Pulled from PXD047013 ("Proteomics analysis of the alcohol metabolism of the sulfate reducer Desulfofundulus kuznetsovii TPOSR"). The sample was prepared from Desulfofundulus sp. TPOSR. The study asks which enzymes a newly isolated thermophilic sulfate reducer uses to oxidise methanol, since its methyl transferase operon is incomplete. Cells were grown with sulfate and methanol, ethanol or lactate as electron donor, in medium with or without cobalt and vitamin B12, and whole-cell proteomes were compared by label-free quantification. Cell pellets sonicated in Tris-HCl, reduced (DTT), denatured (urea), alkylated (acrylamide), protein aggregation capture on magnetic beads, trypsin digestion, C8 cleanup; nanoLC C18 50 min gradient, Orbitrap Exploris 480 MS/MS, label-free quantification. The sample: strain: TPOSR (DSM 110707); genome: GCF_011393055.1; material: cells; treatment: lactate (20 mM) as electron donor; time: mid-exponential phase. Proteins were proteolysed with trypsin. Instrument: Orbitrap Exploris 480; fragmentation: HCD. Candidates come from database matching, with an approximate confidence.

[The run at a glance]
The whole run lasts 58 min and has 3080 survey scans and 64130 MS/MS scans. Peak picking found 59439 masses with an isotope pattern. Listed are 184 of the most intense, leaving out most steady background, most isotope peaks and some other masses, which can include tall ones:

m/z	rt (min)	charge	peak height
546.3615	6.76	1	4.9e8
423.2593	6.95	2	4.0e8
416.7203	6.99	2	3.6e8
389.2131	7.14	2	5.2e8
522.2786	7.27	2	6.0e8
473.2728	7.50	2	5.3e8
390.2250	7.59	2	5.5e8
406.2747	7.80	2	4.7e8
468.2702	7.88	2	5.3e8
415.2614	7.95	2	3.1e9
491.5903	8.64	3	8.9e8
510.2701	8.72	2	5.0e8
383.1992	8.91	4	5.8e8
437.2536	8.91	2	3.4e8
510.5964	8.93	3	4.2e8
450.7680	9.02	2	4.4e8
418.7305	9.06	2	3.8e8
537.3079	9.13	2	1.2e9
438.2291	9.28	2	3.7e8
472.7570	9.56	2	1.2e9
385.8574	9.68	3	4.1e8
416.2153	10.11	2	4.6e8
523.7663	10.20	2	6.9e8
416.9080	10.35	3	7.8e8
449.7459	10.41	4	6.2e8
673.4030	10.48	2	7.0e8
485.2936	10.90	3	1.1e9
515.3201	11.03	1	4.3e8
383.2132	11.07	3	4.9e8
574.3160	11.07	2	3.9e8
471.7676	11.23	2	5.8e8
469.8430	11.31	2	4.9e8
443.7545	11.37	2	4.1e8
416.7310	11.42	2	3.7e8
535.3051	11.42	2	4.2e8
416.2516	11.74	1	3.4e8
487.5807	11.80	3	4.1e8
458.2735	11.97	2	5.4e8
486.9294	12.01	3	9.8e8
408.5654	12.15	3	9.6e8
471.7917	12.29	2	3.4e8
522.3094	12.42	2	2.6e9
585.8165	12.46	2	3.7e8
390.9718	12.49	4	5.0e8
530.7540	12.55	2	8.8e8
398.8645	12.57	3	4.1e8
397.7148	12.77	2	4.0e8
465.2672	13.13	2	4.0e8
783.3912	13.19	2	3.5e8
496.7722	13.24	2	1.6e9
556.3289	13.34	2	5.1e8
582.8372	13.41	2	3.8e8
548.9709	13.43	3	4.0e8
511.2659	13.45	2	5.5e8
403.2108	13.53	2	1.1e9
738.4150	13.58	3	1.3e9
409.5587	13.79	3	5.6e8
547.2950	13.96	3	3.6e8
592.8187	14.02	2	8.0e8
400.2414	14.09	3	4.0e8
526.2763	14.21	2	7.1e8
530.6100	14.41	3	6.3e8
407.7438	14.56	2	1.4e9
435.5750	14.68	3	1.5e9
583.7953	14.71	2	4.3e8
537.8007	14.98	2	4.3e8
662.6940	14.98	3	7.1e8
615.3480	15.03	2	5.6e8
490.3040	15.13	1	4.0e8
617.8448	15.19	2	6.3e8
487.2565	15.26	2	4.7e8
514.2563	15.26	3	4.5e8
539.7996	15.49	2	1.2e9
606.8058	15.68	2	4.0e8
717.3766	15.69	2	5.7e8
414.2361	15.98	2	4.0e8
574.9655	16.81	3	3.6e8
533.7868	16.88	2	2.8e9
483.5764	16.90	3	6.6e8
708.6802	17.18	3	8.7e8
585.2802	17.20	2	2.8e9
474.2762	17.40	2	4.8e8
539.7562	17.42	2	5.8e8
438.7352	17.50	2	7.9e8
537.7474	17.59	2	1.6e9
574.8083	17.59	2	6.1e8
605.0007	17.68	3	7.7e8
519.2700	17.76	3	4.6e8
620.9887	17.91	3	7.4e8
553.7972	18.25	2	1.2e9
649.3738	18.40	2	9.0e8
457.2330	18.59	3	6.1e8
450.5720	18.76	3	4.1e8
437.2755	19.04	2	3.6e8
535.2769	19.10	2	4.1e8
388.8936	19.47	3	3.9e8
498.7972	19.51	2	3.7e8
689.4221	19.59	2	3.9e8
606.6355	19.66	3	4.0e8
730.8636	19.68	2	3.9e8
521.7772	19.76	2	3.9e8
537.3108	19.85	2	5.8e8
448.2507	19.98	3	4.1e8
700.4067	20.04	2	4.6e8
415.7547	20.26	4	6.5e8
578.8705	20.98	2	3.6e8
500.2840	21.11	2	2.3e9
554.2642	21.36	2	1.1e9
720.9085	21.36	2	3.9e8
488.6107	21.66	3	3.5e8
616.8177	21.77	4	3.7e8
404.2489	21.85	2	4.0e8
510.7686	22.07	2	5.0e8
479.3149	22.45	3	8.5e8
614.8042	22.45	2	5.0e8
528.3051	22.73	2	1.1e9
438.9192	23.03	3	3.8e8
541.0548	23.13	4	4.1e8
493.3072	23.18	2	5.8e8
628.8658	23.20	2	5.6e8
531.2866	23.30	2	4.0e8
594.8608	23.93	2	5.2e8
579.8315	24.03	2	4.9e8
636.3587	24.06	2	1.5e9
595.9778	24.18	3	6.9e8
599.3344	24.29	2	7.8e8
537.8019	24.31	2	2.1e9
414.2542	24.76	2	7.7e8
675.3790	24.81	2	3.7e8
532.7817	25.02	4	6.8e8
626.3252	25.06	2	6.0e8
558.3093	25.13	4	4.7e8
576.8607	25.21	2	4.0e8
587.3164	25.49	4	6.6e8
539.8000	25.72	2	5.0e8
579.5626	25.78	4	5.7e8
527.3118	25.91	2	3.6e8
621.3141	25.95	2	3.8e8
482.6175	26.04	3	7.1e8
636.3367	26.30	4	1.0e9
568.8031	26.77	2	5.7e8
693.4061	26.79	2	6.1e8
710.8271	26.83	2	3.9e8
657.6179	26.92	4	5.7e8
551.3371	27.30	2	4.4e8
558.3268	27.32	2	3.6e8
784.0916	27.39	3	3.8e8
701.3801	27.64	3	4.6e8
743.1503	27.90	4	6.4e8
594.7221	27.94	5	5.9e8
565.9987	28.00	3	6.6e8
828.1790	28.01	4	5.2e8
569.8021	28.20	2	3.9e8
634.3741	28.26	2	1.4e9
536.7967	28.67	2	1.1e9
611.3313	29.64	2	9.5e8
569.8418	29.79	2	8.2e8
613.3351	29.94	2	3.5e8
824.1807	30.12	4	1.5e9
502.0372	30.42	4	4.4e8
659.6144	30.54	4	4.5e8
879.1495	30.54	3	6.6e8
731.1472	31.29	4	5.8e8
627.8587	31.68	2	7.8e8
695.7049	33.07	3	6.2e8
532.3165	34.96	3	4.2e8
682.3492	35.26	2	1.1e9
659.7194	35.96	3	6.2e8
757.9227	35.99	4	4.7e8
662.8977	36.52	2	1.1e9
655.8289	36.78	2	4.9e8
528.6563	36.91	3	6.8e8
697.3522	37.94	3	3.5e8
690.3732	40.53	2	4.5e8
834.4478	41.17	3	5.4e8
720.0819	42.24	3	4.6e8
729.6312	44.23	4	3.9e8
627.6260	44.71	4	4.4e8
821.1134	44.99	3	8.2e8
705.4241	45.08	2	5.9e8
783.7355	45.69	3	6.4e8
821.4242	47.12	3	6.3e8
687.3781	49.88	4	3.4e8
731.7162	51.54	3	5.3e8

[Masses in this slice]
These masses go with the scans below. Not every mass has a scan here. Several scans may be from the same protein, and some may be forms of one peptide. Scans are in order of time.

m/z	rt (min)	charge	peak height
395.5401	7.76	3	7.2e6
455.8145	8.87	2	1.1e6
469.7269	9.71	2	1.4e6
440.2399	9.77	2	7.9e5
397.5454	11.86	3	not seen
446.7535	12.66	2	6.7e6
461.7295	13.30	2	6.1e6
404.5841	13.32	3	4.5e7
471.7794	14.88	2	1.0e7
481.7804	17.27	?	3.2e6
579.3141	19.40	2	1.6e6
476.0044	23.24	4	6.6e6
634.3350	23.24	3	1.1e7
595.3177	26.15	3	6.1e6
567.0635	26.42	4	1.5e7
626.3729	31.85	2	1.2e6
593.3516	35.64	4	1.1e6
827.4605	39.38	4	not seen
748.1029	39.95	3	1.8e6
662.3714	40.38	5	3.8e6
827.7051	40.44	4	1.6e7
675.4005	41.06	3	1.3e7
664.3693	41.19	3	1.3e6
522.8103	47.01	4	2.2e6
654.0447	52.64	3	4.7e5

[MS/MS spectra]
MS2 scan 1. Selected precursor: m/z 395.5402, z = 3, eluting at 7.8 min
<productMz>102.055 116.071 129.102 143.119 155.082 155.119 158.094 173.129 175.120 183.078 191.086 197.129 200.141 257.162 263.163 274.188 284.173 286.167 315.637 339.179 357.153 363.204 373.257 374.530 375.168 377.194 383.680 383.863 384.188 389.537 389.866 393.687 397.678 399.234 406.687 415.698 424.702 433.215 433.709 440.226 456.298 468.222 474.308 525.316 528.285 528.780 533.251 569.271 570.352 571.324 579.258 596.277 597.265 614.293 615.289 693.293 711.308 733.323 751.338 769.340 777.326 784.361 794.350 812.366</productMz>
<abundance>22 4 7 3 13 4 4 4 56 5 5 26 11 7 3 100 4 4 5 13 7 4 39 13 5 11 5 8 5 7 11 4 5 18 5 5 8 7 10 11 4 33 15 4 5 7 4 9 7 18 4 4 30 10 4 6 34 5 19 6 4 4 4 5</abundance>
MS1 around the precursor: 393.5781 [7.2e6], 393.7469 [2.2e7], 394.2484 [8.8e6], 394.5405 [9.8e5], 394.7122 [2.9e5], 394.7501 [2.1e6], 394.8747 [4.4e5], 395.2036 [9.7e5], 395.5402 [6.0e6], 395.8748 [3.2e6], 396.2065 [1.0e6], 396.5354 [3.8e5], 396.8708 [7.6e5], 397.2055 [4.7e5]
Possible sequences:
  EAREE(-18.01)NTVVR (prob. 45%)
  EARE(-18.01)ENTVVR (prob. 40%)
The doubt is over which residue is modified.
Source protein: a variant or close relative of 3-deoxy-D-arabinoheptulosonate-7-phosphate synthase (SAMN02745219_00384, A0A1M6BBX5, Desulfofundulus thermosubterraneus)
Labelled peaks under the best match:
102.055 → a1
158.094 → y1-NH3
175.120 → y1
183.078 → b2-H2O
257.162 → y2-NH3
274.188 → y2
286.167 → y5-NH3^2
339.179 → b3-H2O
373.257 → y3
389.537 → precursor-H2O^3
389.866 → precursor-NH3^3
397.678 → b7-H2O^2
456.298 → y4-H2O
468.222 → b4-H2O
474.308 → y4
528.285 → y9^2
569.271 → a5
571.324 → y5-NH3
579.258 → b5-H2O
597.265 → b5
693.293 → b6-H2O
711.308 → b6
794.350 → b7-H2O

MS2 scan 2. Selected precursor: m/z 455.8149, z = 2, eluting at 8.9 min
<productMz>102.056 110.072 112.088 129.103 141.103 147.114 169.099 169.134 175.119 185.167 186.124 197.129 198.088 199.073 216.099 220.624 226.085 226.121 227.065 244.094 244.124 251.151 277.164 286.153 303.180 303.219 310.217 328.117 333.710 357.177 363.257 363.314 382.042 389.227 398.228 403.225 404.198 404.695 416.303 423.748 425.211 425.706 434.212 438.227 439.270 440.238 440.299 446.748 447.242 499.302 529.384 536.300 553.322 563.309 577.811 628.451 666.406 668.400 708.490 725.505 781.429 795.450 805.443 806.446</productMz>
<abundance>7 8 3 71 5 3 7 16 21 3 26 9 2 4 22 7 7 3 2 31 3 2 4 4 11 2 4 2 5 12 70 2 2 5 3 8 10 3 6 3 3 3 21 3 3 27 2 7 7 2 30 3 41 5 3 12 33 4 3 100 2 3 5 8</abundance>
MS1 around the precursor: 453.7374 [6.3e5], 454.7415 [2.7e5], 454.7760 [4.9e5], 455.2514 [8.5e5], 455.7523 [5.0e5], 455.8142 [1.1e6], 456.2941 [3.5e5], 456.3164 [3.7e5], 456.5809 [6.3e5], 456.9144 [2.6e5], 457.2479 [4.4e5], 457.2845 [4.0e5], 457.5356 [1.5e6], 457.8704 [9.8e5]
Possible sequences:
  GKPVLLKR (prob. 99%)
Source protein: 3-deoxy-D-arabinoheptulosonate-7-phosphate synthase (SAMN02745219_00384, A0A1M6BBX5, Desulfofundulus thermosubterraneus)
Labelled peaks:
112.088 → imm(R-NH3)
169.099 → b2-NH3
175.119 → y1
186.124 → b2
303.219 → y2
363.257 → y6^2
416.303 → y3
529.384 → y4
628.451 → y5
725.505 → y6

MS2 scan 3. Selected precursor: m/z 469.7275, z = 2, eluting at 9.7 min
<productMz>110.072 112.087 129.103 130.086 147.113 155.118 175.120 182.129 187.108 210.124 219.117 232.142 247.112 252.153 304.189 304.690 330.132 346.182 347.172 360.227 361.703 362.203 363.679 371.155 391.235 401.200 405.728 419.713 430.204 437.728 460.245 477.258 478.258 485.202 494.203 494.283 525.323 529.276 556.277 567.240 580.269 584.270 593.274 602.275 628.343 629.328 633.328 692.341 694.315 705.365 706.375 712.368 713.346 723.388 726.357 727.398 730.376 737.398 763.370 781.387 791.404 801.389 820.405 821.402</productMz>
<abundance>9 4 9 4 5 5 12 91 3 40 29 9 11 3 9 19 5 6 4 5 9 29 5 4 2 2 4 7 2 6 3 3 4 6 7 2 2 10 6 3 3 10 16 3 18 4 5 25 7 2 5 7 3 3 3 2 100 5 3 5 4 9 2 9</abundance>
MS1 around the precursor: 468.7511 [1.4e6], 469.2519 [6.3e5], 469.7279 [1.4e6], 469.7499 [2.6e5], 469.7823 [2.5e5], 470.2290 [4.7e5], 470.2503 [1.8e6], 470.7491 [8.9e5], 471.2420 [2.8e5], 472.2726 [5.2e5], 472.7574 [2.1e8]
Possible sequences:
  M(+15.99)VVVM(+15.99)DGR (prob. 99%)
Source protein: 3-deoxy-D-arabinoheptulosonate-7-phosphate synthase (SAMN02745219_00384, A0A1M6BBX5, Desulfofundulus thermosubterraneus)
Labelled peaks:
112.087 → imm(R-NH3)
175.120 → y1
219.117 → a2
232.142 → y2
247.112 → b2
346.182 → b3
347.172 → y3
430.204 → y4-CH4SO
437.728 → precursor-CH4SO^2
494.203 → y4
529.276 → y5-CH4SO
593.274 → y5
628.343 → y6-CH4SO
692.341 → y6
791.404 → y7

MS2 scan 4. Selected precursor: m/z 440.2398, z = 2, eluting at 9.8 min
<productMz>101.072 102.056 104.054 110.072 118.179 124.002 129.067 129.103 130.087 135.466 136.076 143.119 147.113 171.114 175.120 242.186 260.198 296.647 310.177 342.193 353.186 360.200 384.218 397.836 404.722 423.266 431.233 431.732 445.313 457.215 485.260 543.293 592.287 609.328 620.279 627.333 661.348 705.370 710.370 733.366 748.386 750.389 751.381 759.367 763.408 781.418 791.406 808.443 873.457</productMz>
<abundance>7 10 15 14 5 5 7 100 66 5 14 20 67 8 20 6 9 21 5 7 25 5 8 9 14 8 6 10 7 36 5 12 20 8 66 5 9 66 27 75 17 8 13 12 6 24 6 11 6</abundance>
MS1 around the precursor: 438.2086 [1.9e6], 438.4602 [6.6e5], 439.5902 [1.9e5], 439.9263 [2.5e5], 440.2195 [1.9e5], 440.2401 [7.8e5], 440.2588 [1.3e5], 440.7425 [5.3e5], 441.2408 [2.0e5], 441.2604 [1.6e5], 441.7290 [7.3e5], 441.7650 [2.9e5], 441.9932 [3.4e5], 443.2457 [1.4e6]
Possible sequences:
  AGGRDYLK (prob. 85%)
Source protein: L-glutamate gamma-semialdehyde dehydrogenase (SAMN02745219_00105, A0A1M6AD27, Desulfofundulus thermosubterraneus)
Labelled peaks:
101.072 → a2
129.067 → b2
129.103 → y1-H2O
130.087 → y1-NH3
136.076 → imm(Y)
147.113 → y1
242.186 → y2-H2O
260.198 → y2
342.193 → b4
404.722 → y7^2
423.266 → y3
431.233 → precursor-H2O^2
431.732 → precursor-NH3^2
457.215 → b5
592.287 → a6
620.279 → b6
705.370 → a7
733.366 → b7
791.406 → y7-NH3
808.443 → y7

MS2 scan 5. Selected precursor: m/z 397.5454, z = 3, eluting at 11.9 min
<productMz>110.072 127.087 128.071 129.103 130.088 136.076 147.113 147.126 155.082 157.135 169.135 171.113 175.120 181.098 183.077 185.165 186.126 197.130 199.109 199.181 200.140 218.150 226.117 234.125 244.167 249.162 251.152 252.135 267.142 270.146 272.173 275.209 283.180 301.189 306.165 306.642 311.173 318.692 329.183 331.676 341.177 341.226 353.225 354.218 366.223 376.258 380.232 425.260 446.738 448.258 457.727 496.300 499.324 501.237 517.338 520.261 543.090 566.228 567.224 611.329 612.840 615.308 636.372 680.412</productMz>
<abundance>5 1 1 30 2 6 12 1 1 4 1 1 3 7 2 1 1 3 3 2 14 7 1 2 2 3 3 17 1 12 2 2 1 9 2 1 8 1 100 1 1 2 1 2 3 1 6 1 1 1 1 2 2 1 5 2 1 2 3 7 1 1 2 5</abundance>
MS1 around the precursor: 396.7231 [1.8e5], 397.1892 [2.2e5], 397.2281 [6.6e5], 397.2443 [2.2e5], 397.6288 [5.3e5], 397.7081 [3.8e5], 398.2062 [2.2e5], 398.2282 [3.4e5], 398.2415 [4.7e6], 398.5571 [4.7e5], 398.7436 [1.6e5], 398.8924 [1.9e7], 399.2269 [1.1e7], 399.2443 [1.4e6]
Possible sequences: not identified

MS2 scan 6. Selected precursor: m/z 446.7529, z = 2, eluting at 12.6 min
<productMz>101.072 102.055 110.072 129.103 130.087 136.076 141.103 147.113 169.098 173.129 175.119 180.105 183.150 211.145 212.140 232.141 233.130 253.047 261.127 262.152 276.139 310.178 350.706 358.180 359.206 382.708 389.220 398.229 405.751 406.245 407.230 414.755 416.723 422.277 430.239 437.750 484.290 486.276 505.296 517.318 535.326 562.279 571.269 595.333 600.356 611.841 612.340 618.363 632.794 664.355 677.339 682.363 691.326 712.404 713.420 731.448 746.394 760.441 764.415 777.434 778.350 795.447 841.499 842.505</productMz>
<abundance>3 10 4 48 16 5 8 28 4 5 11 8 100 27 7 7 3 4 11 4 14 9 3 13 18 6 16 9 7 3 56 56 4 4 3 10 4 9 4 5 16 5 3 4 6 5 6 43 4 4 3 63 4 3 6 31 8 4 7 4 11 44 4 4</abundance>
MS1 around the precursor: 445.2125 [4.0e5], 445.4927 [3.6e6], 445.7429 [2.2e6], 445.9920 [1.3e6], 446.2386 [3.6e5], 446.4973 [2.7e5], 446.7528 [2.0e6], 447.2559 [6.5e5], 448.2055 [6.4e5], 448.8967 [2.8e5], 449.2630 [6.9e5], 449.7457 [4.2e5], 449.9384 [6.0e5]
Possible sequences:
  PIM(+15.99)KPYK (prob. 99%)
Source protein: 3-deoxy-D-arabinoheptulosonate-7-phosphate synthase (SAMN02745219_00384, A0A1M6BBX5, Desulfofundulus thermosubterraneus)
Labelled peaks:
129.103 → y1-H2O
130.087 → y1-NH3
136.076 → imm(Y)
147.113 → y1
183.150 → a2
211.145 → b2
261.127 → internal IM(+15.99)
276.139 → internal M(+15.99)K
310.178 → y2
358.180 → b3
389.220 → y3-H2O
398.229 → y6^2
407.230 → y3
414.755 → precursor-CH4SO^2
422.277 → b4-CH4SO
437.750 → precursor-H2O^2
486.276 → b4
517.318 → y4-H2O
535.326 → y4
618.363 → y5-CH4SO
682.363 → y5
731.448 → y6-CH4SO
746.394 → b6
795.447 → y6

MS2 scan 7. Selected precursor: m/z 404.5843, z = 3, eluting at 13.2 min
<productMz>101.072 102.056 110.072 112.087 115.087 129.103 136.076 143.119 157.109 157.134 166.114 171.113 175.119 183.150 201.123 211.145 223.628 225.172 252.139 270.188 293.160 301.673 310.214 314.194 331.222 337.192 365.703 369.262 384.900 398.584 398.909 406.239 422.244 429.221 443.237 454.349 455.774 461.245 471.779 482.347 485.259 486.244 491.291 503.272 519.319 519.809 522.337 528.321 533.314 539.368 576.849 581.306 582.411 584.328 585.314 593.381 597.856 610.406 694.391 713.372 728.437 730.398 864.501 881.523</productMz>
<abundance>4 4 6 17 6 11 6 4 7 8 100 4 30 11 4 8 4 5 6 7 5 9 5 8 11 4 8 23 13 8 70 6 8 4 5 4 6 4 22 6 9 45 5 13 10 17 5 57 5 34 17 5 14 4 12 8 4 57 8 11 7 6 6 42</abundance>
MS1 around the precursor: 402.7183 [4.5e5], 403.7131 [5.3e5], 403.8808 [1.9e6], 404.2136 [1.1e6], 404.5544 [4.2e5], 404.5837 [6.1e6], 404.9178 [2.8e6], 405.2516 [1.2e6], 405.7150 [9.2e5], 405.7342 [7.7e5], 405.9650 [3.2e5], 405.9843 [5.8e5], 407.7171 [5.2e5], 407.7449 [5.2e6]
Possible sequences:
  RIVIGAVGDRR (prob. 99%)
Source protein: 3-deoxy-D-arabinoheptulosonate-7-phosphate synthase (SAMN02745219_00384, A0A1M6BBX5, Desulfofundulus thermosubterraneus)
Labelled peaks:
112.087 → imm(R-NH3)
143.119 → internal IG-CO
157.109 → y1-H2O
166.114 → y2^2
171.113 → internal IG
175.119 → y1
223.628 → y3^2
252.139 → y4^2
293.160 → y5-NH3^2
301.673 → y5^2
314.194 → y2-NH3
331.222 → y2
337.192 → y6^2
365.703 → y7^2
369.262 → b3
398.584 → precursor-H2O^3
398.909 → precursor-NH3^3
422.244 → y8^2
429.221 → y3-NH3
454.349 → a4
471.779 → y9^2
482.347 → b4
485.259 → y4-H2O
486.244 → y4-NH3
503.272 → y4
519.319 → b10^2
519.809 → y10-NH3^2
522.337 → b5-NH3
528.321 → y10^2
539.368 → b5
582.411 → a6
584.328 → y5-H2O
585.314 → y5-NH3
593.381 → b6-NH3
610.406 → b6
713.372 → y7-NH3
730.398 → y7
864.501 → b9-NH3
881.523 → b9

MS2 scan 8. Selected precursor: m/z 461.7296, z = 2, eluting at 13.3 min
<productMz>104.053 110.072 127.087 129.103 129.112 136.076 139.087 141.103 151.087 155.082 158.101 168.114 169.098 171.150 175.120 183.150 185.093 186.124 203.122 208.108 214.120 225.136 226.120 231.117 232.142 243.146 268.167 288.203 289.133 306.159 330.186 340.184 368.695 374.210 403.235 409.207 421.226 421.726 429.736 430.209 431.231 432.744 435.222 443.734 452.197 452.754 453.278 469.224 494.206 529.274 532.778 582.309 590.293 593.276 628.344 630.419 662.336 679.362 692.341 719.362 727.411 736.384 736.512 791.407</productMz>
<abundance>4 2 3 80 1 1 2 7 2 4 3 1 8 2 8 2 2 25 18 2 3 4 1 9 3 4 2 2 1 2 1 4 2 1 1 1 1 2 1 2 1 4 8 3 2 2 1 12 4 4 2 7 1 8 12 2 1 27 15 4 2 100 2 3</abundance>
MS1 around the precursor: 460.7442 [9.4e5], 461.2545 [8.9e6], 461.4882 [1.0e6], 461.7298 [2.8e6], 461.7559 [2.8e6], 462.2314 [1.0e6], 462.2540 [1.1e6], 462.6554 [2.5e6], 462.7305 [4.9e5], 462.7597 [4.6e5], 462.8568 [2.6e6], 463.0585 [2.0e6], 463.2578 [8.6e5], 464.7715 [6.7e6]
Relative to scan 3, the neutral mass is about 16.00 Da lighter. The peaks in common include that scan's y1, y2, y4, y5, y6 and y7. Shifted by that mass: that scan's b2 to 231.117, b3 to 330.186.
Possible sequences:
  MVVVM(+15.99)DGR (prob. 99%)
Source protein: 3-deoxy-D-arabinoheptulosonate-7-phosphate synthase (SAMN02745219_00384, A0A1M6BBX5, Desulfofundulus thermosubterraneus)
Labelled peaks:
104.053 → imm(M)
129.112 → imm(R)
175.120 → y1
203.122 → a2
231.117 → b2
232.142 → y2
330.186 → b3
430.209 → y4-CH4SO
494.206 → y4
529.274 → y5-CH4SO
593.276 → y5
628.344 → y6-CH4SO
692.341 → y6
727.411 → y7-CH4SO
791.407 → y7

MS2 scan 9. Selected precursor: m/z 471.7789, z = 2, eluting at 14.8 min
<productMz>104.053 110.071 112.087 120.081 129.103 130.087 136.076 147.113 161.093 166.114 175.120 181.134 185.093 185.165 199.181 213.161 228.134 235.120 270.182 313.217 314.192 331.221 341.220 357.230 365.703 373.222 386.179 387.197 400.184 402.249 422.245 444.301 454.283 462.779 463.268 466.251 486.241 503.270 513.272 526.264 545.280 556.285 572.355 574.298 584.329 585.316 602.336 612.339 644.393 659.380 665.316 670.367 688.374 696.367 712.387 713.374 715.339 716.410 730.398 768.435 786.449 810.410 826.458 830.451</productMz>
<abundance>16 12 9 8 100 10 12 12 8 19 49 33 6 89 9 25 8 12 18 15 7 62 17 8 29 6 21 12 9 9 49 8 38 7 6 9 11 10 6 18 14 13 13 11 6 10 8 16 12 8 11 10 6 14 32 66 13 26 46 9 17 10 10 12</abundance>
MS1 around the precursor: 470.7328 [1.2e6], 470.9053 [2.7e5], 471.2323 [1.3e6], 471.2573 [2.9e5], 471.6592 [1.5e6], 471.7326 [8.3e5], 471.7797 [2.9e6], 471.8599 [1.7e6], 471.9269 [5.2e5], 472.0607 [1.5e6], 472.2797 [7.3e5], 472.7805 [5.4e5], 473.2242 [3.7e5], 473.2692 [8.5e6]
Relative to scan 7, the neutral mass is about 269.19 Da lighter. The peaks in common include that scan's y1, y2, y4, y7, y7^2 and y8^2. Moved by the same mass: that scan's b4 to 213.161 (b2 here), b5 to 270.182 (b3 here), b6 to 341.220 (b4 here), b9 to 612.339 (b7 here).
Possible sequences:
  VIGAVGDRR (prob. 99%)
Source protein: 3-deoxy-D-arabinoheptulosonate-7-phosphate synthase (SAMN02745219_00384, A0A1M6BBX5, Desulfofundulus thermosubterraneus)
Labelled peaks:
112.087 → imm(R-NH3)
175.120 → y1
185.165 → a2
213.161 → b2
228.134 → internal GAV
270.182 → b3
314.192 → y2-NH3
331.221 → y2
341.220 → b4
365.703 → y7^2
422.245 → y8^2
463.268 → precursor-NH3^2
486.241 → y4-NH3
503.270 → y4
584.329 → y5-H2O
585.316 → y5-NH3
602.336 → y5
612.339 → b7
712.387 → y7-H2O
713.374 → y7-NH3
730.398 → y7
768.435 → b8
826.458 → y8-NH3

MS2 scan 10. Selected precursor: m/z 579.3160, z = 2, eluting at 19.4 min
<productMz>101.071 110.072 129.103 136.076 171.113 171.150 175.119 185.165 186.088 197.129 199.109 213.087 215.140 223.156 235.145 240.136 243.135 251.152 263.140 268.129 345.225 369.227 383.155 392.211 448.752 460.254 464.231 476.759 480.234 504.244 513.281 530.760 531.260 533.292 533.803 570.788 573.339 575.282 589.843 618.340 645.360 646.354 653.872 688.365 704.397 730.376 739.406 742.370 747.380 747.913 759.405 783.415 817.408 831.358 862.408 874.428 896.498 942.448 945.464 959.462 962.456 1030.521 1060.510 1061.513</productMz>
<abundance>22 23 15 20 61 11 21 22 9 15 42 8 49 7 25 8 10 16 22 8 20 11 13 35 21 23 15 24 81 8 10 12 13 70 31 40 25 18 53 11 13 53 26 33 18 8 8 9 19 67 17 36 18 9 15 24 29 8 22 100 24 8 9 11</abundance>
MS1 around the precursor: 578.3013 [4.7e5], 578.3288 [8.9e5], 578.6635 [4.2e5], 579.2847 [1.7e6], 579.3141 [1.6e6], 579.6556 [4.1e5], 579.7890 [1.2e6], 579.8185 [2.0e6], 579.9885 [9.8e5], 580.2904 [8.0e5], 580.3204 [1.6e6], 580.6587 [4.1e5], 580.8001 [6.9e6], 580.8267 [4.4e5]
Possible sequences:
  LVQELAEAER (prob. 99%)
Source protein: DNA primase (dnaG, A0A1M6A5H1, Desulfofundulus thermosubterraneus)
Labelled peaks:
101.071 → imm(Q)
175.119 → y1
185.165 → a2
464.231 → y8-H2O^2
504.244 → y4
575.282 → y5
688.365 → y6
817.408 → y7
945.464 → y8

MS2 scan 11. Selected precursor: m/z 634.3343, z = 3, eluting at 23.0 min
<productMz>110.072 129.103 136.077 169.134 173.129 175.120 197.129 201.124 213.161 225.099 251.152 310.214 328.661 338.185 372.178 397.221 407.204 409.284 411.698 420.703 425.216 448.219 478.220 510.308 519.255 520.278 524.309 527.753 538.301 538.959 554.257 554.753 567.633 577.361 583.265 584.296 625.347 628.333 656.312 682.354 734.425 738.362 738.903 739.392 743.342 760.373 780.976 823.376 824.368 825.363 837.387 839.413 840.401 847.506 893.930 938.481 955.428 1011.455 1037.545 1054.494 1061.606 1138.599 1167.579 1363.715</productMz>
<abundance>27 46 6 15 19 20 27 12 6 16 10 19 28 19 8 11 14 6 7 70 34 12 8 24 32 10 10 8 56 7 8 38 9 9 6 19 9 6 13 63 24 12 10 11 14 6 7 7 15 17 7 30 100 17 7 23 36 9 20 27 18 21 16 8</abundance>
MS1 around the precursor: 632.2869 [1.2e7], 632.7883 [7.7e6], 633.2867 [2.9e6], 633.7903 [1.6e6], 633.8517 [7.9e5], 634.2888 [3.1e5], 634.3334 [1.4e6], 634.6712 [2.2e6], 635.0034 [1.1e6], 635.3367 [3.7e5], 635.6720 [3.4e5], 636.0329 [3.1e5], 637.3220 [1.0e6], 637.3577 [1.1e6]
Possible sequences:
  SLSHLPVIVDPSHATGDR (prob. 99%)
Source protein: 3-deoxy-D-arabinoheptulosonate-7-phosphate synthase (SAMN02745219_00384, A0A1M6BBX5, Desulfofundulus thermosubterraneus)
Labelled peaks:
110.072 → imm(H)
169.134 → internal PV-CO
173.129 → a2
175.120 → y1
197.129 → internal PV
201.124 → b2
213.161 → internal VI
225.099 → internal SH
251.152 → internal HL
310.214 → internal LPV
328.661 → y6^2
338.185 → internal LSH
372.178 → y7^2
397.221 → a4
407.204 → b4-H2O
409.284 → internal PVIV
411.698 → y8-H2O^2
420.703 → y8^2
425.216 → b4
448.219 → y4
478.220 → y9^2
510.308 → a5
519.255 → y5
524.309 → internal PVIVD
527.753 → y10^2
538.301 → b5
567.633 → y16^3
584.296 → y11^2
628.333 → precursor-H2O^3
656.312 → y6
682.354 → y13^2
734.425 → b7
738.903 → y14^2
743.342 → y7
823.376 → y8-NH3
840.401 → y8
847.506 → b8
955.428 → y9
1054.494 → y10
1061.606 → b10
1167.579 → y11
1363.715 → y13
Likely also present: KTVVTGVEMFR [z=2] - y6 738.362, y7 839.413, y8 938.481, y9 1037.545, y10 1138.599

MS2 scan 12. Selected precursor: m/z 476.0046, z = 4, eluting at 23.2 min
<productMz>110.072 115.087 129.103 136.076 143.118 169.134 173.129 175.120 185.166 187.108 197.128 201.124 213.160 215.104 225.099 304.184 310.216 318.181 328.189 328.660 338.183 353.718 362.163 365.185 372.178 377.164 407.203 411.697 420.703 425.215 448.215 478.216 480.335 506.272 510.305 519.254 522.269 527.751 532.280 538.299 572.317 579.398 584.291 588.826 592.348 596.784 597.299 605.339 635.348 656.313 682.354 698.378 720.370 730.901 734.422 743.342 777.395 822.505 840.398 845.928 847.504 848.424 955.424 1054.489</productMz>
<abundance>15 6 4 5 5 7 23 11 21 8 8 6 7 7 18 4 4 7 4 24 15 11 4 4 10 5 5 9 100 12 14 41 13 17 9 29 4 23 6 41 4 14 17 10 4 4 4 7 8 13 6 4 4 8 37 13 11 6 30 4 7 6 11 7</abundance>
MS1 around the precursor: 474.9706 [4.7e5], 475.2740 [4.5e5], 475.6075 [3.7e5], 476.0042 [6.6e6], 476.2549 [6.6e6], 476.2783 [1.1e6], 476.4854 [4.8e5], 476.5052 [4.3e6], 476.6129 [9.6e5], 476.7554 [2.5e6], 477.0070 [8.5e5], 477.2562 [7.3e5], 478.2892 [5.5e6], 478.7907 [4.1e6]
Same neutral mass as scan 11, in a different charge state and at about the same time. The peaks in common include scan 11's y8, y8^2, y9, y9^2, y10, y10^2, y11^2 and y13^2.
Possible sequences:
  SLSHLPVIVDPSHATGDR (prob. 99%)
Source protein: 3-deoxy-D-arabinoheptulosonate-7-phosphate synthase (SAMN02745219_00384, A0A1M6BBX5, Desulfofundulus thermosubterraneus)
Labelled peaks:
110.072 → imm(H)
169.134 → internal PV-CO
173.129 → a2
175.120 → y1
185.166 → internal VI-CO
187.108 → internal VD-CO
197.128 → internal PV
201.124 → b2
213.160 → internal VI
215.104 → internal VD
225.099 → internal SH
318.181 → b6^2
328.189 → internal IVD
328.660 → y6^2
338.183 → internal LSH
372.178 → y7^2
407.203 → b4-H2O
411.697 → y8-H2O^2
420.703 → y8^2
425.215 → b4
448.215 → y4
478.216 → y9^2
510.305 → a5
519.254 → y5
527.751 → y10^2
538.299 → b5
584.291 → y11^2
635.348 → b6
656.313 → y6
682.354 → y13^2
734.422 → b7
743.342 → y7
840.398 → y8
847.504 → b8
955.424 → y9
1054.489 → y10

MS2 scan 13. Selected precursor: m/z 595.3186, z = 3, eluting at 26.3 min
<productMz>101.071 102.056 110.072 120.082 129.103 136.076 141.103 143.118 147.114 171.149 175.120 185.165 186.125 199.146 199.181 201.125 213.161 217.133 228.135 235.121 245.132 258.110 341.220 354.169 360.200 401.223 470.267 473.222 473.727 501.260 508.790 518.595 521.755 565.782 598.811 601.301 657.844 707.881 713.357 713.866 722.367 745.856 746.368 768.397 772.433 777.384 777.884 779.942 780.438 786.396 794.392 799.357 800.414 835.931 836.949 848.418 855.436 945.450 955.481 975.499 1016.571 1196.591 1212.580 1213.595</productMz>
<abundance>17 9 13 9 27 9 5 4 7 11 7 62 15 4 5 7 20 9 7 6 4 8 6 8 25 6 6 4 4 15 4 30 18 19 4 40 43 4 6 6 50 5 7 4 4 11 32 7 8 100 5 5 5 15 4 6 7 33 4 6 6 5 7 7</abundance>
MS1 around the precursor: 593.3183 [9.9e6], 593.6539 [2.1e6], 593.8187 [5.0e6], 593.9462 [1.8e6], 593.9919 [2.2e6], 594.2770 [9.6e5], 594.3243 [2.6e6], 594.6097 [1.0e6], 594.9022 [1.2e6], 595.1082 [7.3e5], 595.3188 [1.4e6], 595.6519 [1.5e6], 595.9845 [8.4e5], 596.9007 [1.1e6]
Possible sequences:
  LVQELAEAERIGDQGR (prob. 99%)
Source protein: DNA primase (dnaG, A0A1M6A5H1, Desulfofundulus thermosubterraneus)
Labelled peaks:
101.071 → imm(Q)
102.056 → imm(E)
175.120 → y1
185.165 → a2
213.161 → b2
228.135 → internal VQ
258.110 → internal QE
341.220 → b3
360.200 → y3
401.223 → y7^2
470.267 → b4
501.260 → y9^2
565.782 → y10^2
601.301 → y11^2
657.844 → y12^2
713.357 → y13-H2O^2
722.367 → y13^2
768.397 → b14-NH3^2
777.384 → y14-H2O^2
777.884 → y14-NH3^2
786.396 → y14^2
835.931 → y15^2

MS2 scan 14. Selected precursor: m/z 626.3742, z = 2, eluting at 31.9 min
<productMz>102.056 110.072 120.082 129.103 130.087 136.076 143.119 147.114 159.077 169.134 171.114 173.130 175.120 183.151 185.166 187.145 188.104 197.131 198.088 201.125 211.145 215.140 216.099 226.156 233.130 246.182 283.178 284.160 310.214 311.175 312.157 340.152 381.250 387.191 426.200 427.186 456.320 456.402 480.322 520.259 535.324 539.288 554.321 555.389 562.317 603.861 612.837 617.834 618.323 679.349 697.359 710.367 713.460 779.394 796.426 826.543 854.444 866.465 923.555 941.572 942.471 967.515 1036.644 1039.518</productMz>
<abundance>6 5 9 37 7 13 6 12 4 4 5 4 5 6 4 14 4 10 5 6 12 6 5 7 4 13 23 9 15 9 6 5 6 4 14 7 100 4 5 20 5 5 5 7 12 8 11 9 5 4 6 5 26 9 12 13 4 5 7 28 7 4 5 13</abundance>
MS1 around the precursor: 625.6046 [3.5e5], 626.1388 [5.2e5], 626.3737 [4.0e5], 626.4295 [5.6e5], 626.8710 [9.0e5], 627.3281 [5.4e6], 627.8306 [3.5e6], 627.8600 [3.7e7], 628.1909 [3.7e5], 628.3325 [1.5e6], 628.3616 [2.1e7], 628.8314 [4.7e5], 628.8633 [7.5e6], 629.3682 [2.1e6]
Possible sequences:
  NTLD(-18.01)LSAVPLVK (prob. 85%)
Source protein: 3-deoxy-D-arabinoheptulosonate-7-phosphate synthase (SAMN02745219_00384, A0A1M6BBX5, Desulfofundulus thermosubterraneus)
Labelled peaks:
129.103 → y1-H2O
130.087 → y1-NH3
143.119 → internal AV-CO
147.114 → y1
159.077 → internal SA
169.134 → internal VP-CO
171.114 → internal AV
173.130 → internal LS-CO
183.151 → internal PL-CO
187.145 → internal TL-CO
188.104 → a2
197.131 → internal VP
198.088 → b2-H2O
201.125 → internal LS
211.145 → internal PL
215.140 → internal TL
216.099 → b2
246.182 → y2
310.214 → internal VPL
311.175 → b3-H2O
312.157 → b3-NH3
381.250 → internal AVPL
426.200 → b4
456.320 → y4
539.288 → b5
555.389 → y5
679.349 → b7-H2O
697.359 → b7
713.460 → y7
779.394 → b8-NH3
796.426 → b8
826.543 → y8
923.555 → y9
1036.644 → y10

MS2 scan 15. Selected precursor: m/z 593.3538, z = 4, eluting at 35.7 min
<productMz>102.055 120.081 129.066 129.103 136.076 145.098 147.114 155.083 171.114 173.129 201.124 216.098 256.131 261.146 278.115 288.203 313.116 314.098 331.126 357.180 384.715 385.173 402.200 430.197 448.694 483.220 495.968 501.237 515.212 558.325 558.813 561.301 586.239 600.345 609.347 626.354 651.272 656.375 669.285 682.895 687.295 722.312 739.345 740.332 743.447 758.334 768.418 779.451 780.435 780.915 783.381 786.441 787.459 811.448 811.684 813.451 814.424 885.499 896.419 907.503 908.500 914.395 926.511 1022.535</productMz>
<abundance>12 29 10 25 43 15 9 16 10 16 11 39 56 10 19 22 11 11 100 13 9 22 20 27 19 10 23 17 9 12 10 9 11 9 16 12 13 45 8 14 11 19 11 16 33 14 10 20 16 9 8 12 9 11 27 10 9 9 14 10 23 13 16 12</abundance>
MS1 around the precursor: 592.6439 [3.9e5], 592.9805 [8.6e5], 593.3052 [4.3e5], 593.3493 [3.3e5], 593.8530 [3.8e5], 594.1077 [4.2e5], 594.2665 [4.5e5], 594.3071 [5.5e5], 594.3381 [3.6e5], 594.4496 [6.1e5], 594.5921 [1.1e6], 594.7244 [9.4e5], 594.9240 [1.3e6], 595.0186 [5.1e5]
Possible sequences:
  KGSVVEVSVPAGLLKYQIVDIR (prob. 60%)
Source protein: Transcription elongation factor GreA (greA, A0A1M6JXJ7, Desulfofundulus thermosubterraneus), if the peptide is right
Labelled peaks:
102.055 → imm(E)
136.076 → imm(Y)
256.131 → b3-NH3
288.203 → y2
384.715 → b8-H2O^2
495.968 → y13^3
600.345 → b6
743.447 → y6
768.418 → b8-H2O
786.441 → b8
885.499 → b9

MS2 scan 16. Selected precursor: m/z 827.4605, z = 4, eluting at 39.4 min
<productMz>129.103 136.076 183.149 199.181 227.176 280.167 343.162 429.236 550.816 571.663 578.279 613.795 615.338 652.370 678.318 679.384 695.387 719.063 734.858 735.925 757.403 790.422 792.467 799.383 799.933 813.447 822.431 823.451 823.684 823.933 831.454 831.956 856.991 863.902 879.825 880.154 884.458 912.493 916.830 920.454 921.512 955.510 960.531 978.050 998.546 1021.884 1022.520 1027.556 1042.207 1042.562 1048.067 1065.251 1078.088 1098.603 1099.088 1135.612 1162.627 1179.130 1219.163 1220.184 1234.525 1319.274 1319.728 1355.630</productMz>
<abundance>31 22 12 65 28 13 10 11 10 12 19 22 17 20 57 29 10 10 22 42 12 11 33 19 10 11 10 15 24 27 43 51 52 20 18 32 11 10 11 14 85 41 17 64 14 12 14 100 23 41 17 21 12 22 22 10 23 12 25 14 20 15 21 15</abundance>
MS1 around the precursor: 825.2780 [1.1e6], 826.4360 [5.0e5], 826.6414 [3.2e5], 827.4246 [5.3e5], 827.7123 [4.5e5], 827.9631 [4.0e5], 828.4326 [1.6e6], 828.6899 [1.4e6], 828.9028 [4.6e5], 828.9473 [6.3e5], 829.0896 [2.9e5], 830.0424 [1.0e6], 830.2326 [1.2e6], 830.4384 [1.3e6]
Possible sequences:
  ILSDLQSLLQTGKPLLERGNEQIGGRIEQT (prob. 90%)
Source protein: DNA primase (dnaG, A0A1M6A5H1, Desulfofundulus thermosubterraneus)
Labelled peaks:
199.181 → a2
227.176 → b2
429.236 → b4
652.370 → b6-H2O
757.403 → b7
879.825 → y24^3
880.154 → y24^3 iso1
955.510 → y17^2
998.546 → y27^3
1027.556 → y28^3
1048.067 → y19^2
1065.251 → y29^3
1098.603 → y20^2
1162.627 → y21^2
1219.163 → y22^2

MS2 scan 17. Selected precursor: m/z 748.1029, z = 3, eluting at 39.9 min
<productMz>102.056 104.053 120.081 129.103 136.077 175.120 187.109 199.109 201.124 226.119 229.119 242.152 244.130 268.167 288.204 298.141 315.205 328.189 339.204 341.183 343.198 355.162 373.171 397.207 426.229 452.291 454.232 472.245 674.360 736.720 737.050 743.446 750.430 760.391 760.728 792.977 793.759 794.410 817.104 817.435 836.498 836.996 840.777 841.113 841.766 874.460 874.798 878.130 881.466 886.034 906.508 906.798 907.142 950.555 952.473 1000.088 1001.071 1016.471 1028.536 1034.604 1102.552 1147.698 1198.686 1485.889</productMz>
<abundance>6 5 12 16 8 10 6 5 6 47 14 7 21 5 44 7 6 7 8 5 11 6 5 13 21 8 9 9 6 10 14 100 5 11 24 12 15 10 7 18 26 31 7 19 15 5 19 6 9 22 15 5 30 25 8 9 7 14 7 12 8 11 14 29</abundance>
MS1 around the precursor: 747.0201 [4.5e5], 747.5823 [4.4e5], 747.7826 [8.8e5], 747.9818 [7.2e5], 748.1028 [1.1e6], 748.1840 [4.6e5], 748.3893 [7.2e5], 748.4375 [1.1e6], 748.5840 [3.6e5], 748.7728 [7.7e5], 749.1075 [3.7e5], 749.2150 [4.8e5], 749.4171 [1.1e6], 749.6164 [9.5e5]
Possible sequences:
  GSVVEVSVPAGLLKYQIVDIR (prob. 99%)
Source protein: Transcription elongation factor GreA (greA, A0A1M6JXJ7, Desulfofundulus thermosubterraneus)
Labelled peaks:
102.056 → imm(E)
136.077 → imm(Y)
175.120 → y1
187.109 → internal SV
201.124 → internal VE-CO
226.119 → b3-H2O
229.119 → internal VE
242.152 → internal QI
244.130 → b3
268.167 → internal VPA
288.204 → y2
315.205 → a4
328.189 → internal VVE
339.204 → internal PAGL
343.198 → b4
452.291 → internal PAGLL
454.232 → b5-H2O
472.245 → b5
743.446 → y6
750.430 → b15^2
792.977 → y14^2
836.498 → y15^2
836.996 → y15^2 iso1
886.034 → y16^2
906.508 → y7
950.555 → y17^2
1000.088 → y18^2
1034.604 → y8
1147.698 → y9
1485.889 → y13

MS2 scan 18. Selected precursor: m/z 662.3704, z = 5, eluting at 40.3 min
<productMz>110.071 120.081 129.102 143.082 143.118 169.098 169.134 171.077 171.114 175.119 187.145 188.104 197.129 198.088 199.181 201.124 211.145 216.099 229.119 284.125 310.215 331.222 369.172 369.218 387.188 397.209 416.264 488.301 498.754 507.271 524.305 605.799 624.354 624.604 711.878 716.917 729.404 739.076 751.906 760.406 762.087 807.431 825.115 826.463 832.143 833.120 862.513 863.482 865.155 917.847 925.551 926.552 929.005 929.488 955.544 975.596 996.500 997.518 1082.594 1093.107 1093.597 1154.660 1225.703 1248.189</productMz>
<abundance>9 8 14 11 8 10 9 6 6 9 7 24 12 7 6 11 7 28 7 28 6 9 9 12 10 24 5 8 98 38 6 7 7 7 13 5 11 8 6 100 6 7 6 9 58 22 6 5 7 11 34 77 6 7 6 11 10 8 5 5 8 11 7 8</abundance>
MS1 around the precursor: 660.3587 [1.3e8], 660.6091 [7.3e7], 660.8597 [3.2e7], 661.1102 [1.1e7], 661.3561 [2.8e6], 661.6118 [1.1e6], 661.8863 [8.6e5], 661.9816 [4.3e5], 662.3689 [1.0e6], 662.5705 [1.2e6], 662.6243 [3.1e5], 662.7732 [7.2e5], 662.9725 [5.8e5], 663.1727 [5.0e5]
Possible sequences:
  NTLDLSAVPLVKSLSHLPVIVDPSHATGDRR (prob. 90%)
Source protein: 3-deoxy-D-arabinoheptulosonate-7-phosphate synthase (SAMN02745219_00384, A0A1M6BBX5, Desulfofundulus thermosubterraneus)
Labelled peaks:
110.071 → imm(H)
143.118 → internal AV-CO
169.134 → internal VP-CO
171.114 → internal AV
175.119 → y1
188.104 → a2
197.129 → internal VP
198.088 → b2-H2O
201.124 → internal LS
211.145 → internal PL
216.099 → b2
229.119 → internal LD
310.215 → internal VPL
331.222 → y2
387.188 → internal DLSA
498.754 → y9^2
507.271 → y14^3
605.799 → y11^2
711.878 → y13^2
760.406 → y14^2
762.087 → y21^3
832.143 → y23^3
865.155 → y24^3
917.847 → y26^3
929.005 → y17^2
955.544 → y27^3
996.500 → y9
1093.107 → y20^2

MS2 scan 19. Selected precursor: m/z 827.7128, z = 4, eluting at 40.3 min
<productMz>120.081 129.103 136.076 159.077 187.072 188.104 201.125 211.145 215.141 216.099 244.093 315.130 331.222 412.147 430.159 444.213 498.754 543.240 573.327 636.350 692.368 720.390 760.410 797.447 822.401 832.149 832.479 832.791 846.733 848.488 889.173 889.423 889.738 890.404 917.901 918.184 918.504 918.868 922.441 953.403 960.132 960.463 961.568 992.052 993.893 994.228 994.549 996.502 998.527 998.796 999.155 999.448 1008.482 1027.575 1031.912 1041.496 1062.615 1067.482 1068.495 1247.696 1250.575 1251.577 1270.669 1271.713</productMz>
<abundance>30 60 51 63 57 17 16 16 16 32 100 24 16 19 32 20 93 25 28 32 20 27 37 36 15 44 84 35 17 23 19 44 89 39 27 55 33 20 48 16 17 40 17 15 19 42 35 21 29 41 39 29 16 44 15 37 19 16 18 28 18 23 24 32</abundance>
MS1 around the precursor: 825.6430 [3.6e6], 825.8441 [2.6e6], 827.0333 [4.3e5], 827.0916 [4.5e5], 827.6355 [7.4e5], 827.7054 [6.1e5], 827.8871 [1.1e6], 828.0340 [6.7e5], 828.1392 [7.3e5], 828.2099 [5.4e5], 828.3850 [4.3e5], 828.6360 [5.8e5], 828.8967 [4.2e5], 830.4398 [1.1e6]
The same neutral mass as scan 18, in a different charge state and at about the same time. Shared peaks include that scan's b2, y2, y9, y9^2, y14^2 and y23^3.
Possible sequences:
  NTLDLSAVPLVKSLSHLPVIVDPSHATGDRR (prob. 90%)
Source protein: 3-deoxy-D-arabinoheptulosonate-7-phosphate synthase (SAMN02745219_00384, A0A1M6BBX5, Desulfofundulus thermosubterraneus)
Labelled peaks:
188.104 → a2
216.099 → b2
331.222 → y2
444.213 → b4
498.754 → y9^2
760.410 → y14^2
832.149 → y23^3
832.479 → y23^3 iso1
832.791 → b24^3
993.893 → y28^3
994.228 → y28^3 iso1
996.502 → y9
1247.696 → y23^2

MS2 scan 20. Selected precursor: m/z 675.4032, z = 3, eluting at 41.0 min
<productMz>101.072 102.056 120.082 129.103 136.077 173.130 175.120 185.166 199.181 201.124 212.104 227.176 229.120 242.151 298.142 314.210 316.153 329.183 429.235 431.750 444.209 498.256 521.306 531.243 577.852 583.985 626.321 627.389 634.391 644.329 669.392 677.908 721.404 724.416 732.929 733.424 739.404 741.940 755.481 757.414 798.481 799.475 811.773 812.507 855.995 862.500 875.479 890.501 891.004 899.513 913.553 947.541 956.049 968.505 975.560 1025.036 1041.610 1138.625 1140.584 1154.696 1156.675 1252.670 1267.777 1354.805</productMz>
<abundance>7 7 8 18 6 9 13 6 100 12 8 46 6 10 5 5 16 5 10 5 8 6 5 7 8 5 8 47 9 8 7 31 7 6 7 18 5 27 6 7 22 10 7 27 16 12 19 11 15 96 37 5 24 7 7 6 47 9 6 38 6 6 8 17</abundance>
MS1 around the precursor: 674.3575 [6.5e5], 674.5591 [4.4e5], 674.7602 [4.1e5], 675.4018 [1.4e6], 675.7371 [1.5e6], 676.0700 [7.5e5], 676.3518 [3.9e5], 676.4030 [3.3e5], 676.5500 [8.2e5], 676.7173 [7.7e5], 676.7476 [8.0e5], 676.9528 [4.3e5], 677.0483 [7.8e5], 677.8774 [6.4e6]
Compared with scan 16, the neutral mass is about 1282.63 Da lighter. The peaks in common include scan 16's b2, b4 and b7. Moved by the same mass, divided by the ion's charge: that scan's y21^2 to 521.306 (y9^2 here), y22^2 to 577.852 (y10^2 here).
Possible sequences:
  ILSDLQSLLQTGKPLLER (prob. 99%)
Source protein: DNA primase (dnaG, A0A1M6A5H1, Desulfofundulus thermosubterraneus)
Labelled peaks:
101.072 → imm(Q)
102.056 → imm(E)
173.130 → internal LS-CO
175.120 → y1
199.181 → a2
201.124 → internal LS
227.176 → b2
229.120 → internal DL
242.151 → internal LQ
298.142 → internal LSD-H2O
314.210 → b3
316.153 → internal LSD
329.183 → internal LQS
429.235 → b4
444.209 → internal SDLQ
521.306 → y9^2
577.852 → y10^2
627.389 → y5
634.391 → y11^2
669.392 → precursor-H2O^3
677.908 → y12^2
732.929 → y13-H2O^2
733.424 → y13-NH3^2
739.404 → b7-H2O
741.940 → y13^2
755.481 → y6
757.414 → b7
798.481 → y14^2
812.507 → y7
855.995 → y15^2
890.501 → y16-H2O^2
891.004 → y16-NH3^2
899.513 → y16^2
913.553 → y8
947.541 → y17-NH3^2
956.049 → y17^2
1041.610 → y9
1154.696 → y10
1252.670 → b12-NH3
1267.777 → y11
1354.805 → y12

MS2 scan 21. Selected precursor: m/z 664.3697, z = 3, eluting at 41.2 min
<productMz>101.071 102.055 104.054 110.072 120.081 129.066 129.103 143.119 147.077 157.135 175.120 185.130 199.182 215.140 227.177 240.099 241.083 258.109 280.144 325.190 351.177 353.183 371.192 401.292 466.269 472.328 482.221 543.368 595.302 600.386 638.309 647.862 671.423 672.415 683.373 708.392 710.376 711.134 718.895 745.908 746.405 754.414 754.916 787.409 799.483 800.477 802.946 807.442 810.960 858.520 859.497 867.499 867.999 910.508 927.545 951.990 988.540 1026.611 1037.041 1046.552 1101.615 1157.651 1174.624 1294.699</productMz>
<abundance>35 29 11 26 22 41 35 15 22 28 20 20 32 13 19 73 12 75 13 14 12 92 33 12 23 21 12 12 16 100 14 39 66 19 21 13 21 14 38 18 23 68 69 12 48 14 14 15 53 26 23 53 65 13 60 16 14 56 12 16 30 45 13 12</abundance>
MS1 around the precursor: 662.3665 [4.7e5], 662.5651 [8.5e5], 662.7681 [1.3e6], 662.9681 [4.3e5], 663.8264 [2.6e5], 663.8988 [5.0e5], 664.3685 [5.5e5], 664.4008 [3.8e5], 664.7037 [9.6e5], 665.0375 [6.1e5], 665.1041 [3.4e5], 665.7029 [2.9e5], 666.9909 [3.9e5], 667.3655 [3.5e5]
Possible sequences: no confident match

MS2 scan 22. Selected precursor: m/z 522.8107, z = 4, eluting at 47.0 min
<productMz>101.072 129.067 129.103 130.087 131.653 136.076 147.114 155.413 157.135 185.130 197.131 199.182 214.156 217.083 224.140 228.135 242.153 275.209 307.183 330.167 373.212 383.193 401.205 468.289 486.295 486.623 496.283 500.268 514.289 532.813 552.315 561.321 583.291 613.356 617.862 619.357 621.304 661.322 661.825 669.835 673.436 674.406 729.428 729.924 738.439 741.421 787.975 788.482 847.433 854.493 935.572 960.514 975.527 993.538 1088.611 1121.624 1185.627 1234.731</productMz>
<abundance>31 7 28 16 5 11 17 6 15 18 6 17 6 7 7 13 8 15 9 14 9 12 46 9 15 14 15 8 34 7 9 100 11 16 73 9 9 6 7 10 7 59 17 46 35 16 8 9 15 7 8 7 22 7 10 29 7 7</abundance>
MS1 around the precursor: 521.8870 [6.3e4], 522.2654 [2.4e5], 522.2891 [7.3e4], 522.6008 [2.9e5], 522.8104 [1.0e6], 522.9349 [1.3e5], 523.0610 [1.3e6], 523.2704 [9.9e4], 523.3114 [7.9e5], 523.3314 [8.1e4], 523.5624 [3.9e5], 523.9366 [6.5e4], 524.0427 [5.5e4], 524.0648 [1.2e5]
Possible sequences:
  LATDIVQLIGEYVRLEKK (prob. 99%)
Source protein: DNA primase (dnaG, A0A1M6A5H1, Desulfofundulus thermosubterraneus)
Labelled peaks:
101.072 → imm(Q)
129.103 → y1-H2O
130.087 → y1-NH3
136.076 → imm(Y)
147.114 → y1
157.135 → a2
185.130 → b2
214.156 → internal QL-CO
217.083 → internal TD
228.135 → internal VQ
242.153 → internal QL
275.209 → y2
330.167 → internal TDI
373.212 → a4
383.193 → b4-H2O
401.205 → b4
468.289 → y7^2
486.295 → a5
496.283 → b5-H2O
514.289 → b5
532.813 → y8^2
552.315 → y9-H2O^2
561.321 → y9^2
613.356 → b6
617.862 → y10^2
673.436 → y5
674.406 → y11^2
729.428 → y12-H2O^2
729.924 → y12-NH3^2
738.439 → y12^2
741.421 → b7
787.975 → y13^2
788.482 → y13^2 iso1
854.493 → b8
935.572 → y7
1121.624 → y9
1234.731 → y10

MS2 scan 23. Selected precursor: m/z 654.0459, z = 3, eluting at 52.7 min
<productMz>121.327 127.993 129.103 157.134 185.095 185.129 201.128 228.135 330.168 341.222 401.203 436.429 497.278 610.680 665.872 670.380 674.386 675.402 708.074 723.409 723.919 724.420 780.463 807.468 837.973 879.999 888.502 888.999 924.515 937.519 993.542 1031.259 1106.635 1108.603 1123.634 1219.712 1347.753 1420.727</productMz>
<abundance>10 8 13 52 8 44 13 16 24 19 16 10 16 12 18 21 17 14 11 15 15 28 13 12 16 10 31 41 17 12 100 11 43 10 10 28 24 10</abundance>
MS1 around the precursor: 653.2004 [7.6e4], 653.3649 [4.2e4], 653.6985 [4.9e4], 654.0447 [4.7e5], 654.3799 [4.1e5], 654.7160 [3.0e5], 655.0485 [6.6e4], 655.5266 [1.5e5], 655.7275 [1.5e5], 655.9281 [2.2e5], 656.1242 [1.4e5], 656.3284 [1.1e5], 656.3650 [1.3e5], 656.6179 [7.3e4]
Relative to scan 22, the neutral mass is about 128.10 Da lighter. The peaks in common include scan 22's b2 and b4. Moved by the same mass, divided by the ion's charge: scan 22's y7 to 807.468 (y6 here), y9 to 993.542 (y8 here), y9^2 to 497.278 (y8^2 here), y10 to 1106.635 (y9 here), y12^2 to 674.386 (y11^2 here).
Possible sequences:
  LATDIVQLIGEYVRLEK (prob. 99%)
Source protein: DNA primase (dnaG, A0A1M6A5H1, Desulfofundulus thermosubterraneus)
Labelled peaks:
129.103 → y1-H2O
157.134 → a2
185.129 → b2
228.135 → internal VQ
330.168 → internal TDI
341.222 → internal IVQ
401.203 → b4
497.278 → y8^2
665.872 → y11-NH3^2
674.386 → y11^2
723.409 → b7-H2O
723.919 → y12^2
780.463 → y13^2
807.468 → y6
837.973 → y14^2
879.999 → y15-NH3^2
888.502 → y15^2
888.999 → y15^2 iso1
993.542 → y8
1106.635 → y9
1219.712 → y10
1347.753 → y11

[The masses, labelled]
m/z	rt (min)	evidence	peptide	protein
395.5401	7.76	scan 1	EAREE(-18.01)NTVVR (site uncertain)	a variant or close relative of 3-deoxy-D-arabinoheptulosonate-7-phosphate synthase (A0A1M6BBX5)
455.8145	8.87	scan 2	GKPVLLKR	3-deoxy-D-arabinoheptulosonate-7-phosphate synthase (A0A1M6BBX5)
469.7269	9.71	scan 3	M(+15.99)VVVM(+15.99)DGR	3-deoxy-D-arabinoheptulosonate-7-phosphate synthase (A0A1M6BBX5)
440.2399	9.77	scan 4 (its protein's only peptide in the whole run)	AGGRDYLK	L-glutamate gamma-semialdehyde dehydrogenase (A0A1M6AD27) (rests on one peptide)
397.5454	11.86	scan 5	unlabelled	-
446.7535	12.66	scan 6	PIM(+15.99)KPYK	3-deoxy-D-arabinoheptulosonate-7-phosphate synthase (A0A1M6BBX5)
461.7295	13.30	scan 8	MVVVM(+15.99)DGR	3-deoxy-D-arabinoheptulosonate-7-phosphate synthase (A0A1M6BBX5)
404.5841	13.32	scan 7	RIVIGAVGDRR	3-deoxy-D-arabinoheptulosonate-7-phosphate synthase (A0A1M6BBX5)
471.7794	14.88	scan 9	VIGAVGDRR	3-deoxy-D-arabinoheptulosonate-7-phosphate synthase (A0A1M6BBX5)
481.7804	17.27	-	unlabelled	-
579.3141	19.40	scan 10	LVQELAEAER	dnaG
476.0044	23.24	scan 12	SLSHLPVIVDPSHATGDR	3-deoxy-D-arabinoheptulosonate-7-phosphate synthase (A0A1M6BBX5)
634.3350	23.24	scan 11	SLSHLPVIVDPSHATGDR	3-deoxy-D-arabinoheptulosonate-7-phosphate synthase (A0A1M6BBX5)
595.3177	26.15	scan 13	LVQELAEAERIGDQGR	dnaG
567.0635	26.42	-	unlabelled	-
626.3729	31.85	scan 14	NTLD(-18.01)LSAVPLVK	3-deoxy-D-arabinoheptulosonate-7-phosphate synthase (A0A1M6BBX5)
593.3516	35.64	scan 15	KGSVVEVSVPAGLLKYQIVDIR (uncertain)	greA, if the peptide is right
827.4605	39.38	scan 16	ILSDLQSLLQTGKPLLERGNEQIGGRIEQT	dnaG
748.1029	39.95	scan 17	GSVVEVSVPAGLLKYQIVDIR	greA
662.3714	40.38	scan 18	NTLDLSAVPLVKSLSHLPVIVDPSHATGDRR	3-deoxy-D-arabinoheptulosonate-7-phosphate synthase (A0A1M6BBX5)
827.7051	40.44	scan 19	NTLDLSAVPLVKSLSHLPVIVDPSHATGDRR	3-deoxy-D-arabinoheptulosonate-7-phosphate synthase (A0A1M6BBX5)
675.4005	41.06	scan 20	ILSDLQSLLQTGKPLLER	dnaG
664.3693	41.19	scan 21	unlabelled	-
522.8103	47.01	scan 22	LATDIVQLIGEYVRLEKK	dnaG
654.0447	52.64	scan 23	LATDIVQLIGEYVRLEK	dnaG

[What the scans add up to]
- Scans 1, 2, 3, 6, 7, 8, 9, 11, 12, 14, 18 and 19: 9 peptides of 3-deoxy-D-arabinoheptulosonate-7-phosphate synthase (SAMN02745219_00384, A0A1M6BBX5, Desulfofundulus thermosubterraneus) or of its close relatives.
- Scans 10, 13, 16, 20, 22 and 23: 6 peptides of DNA primase (dnaG, A0A1M6A5H1, Desulfofundulus thermosubterraneus). These scans cover residues 15-32, 555-570 and 574-603 of its 603 residues.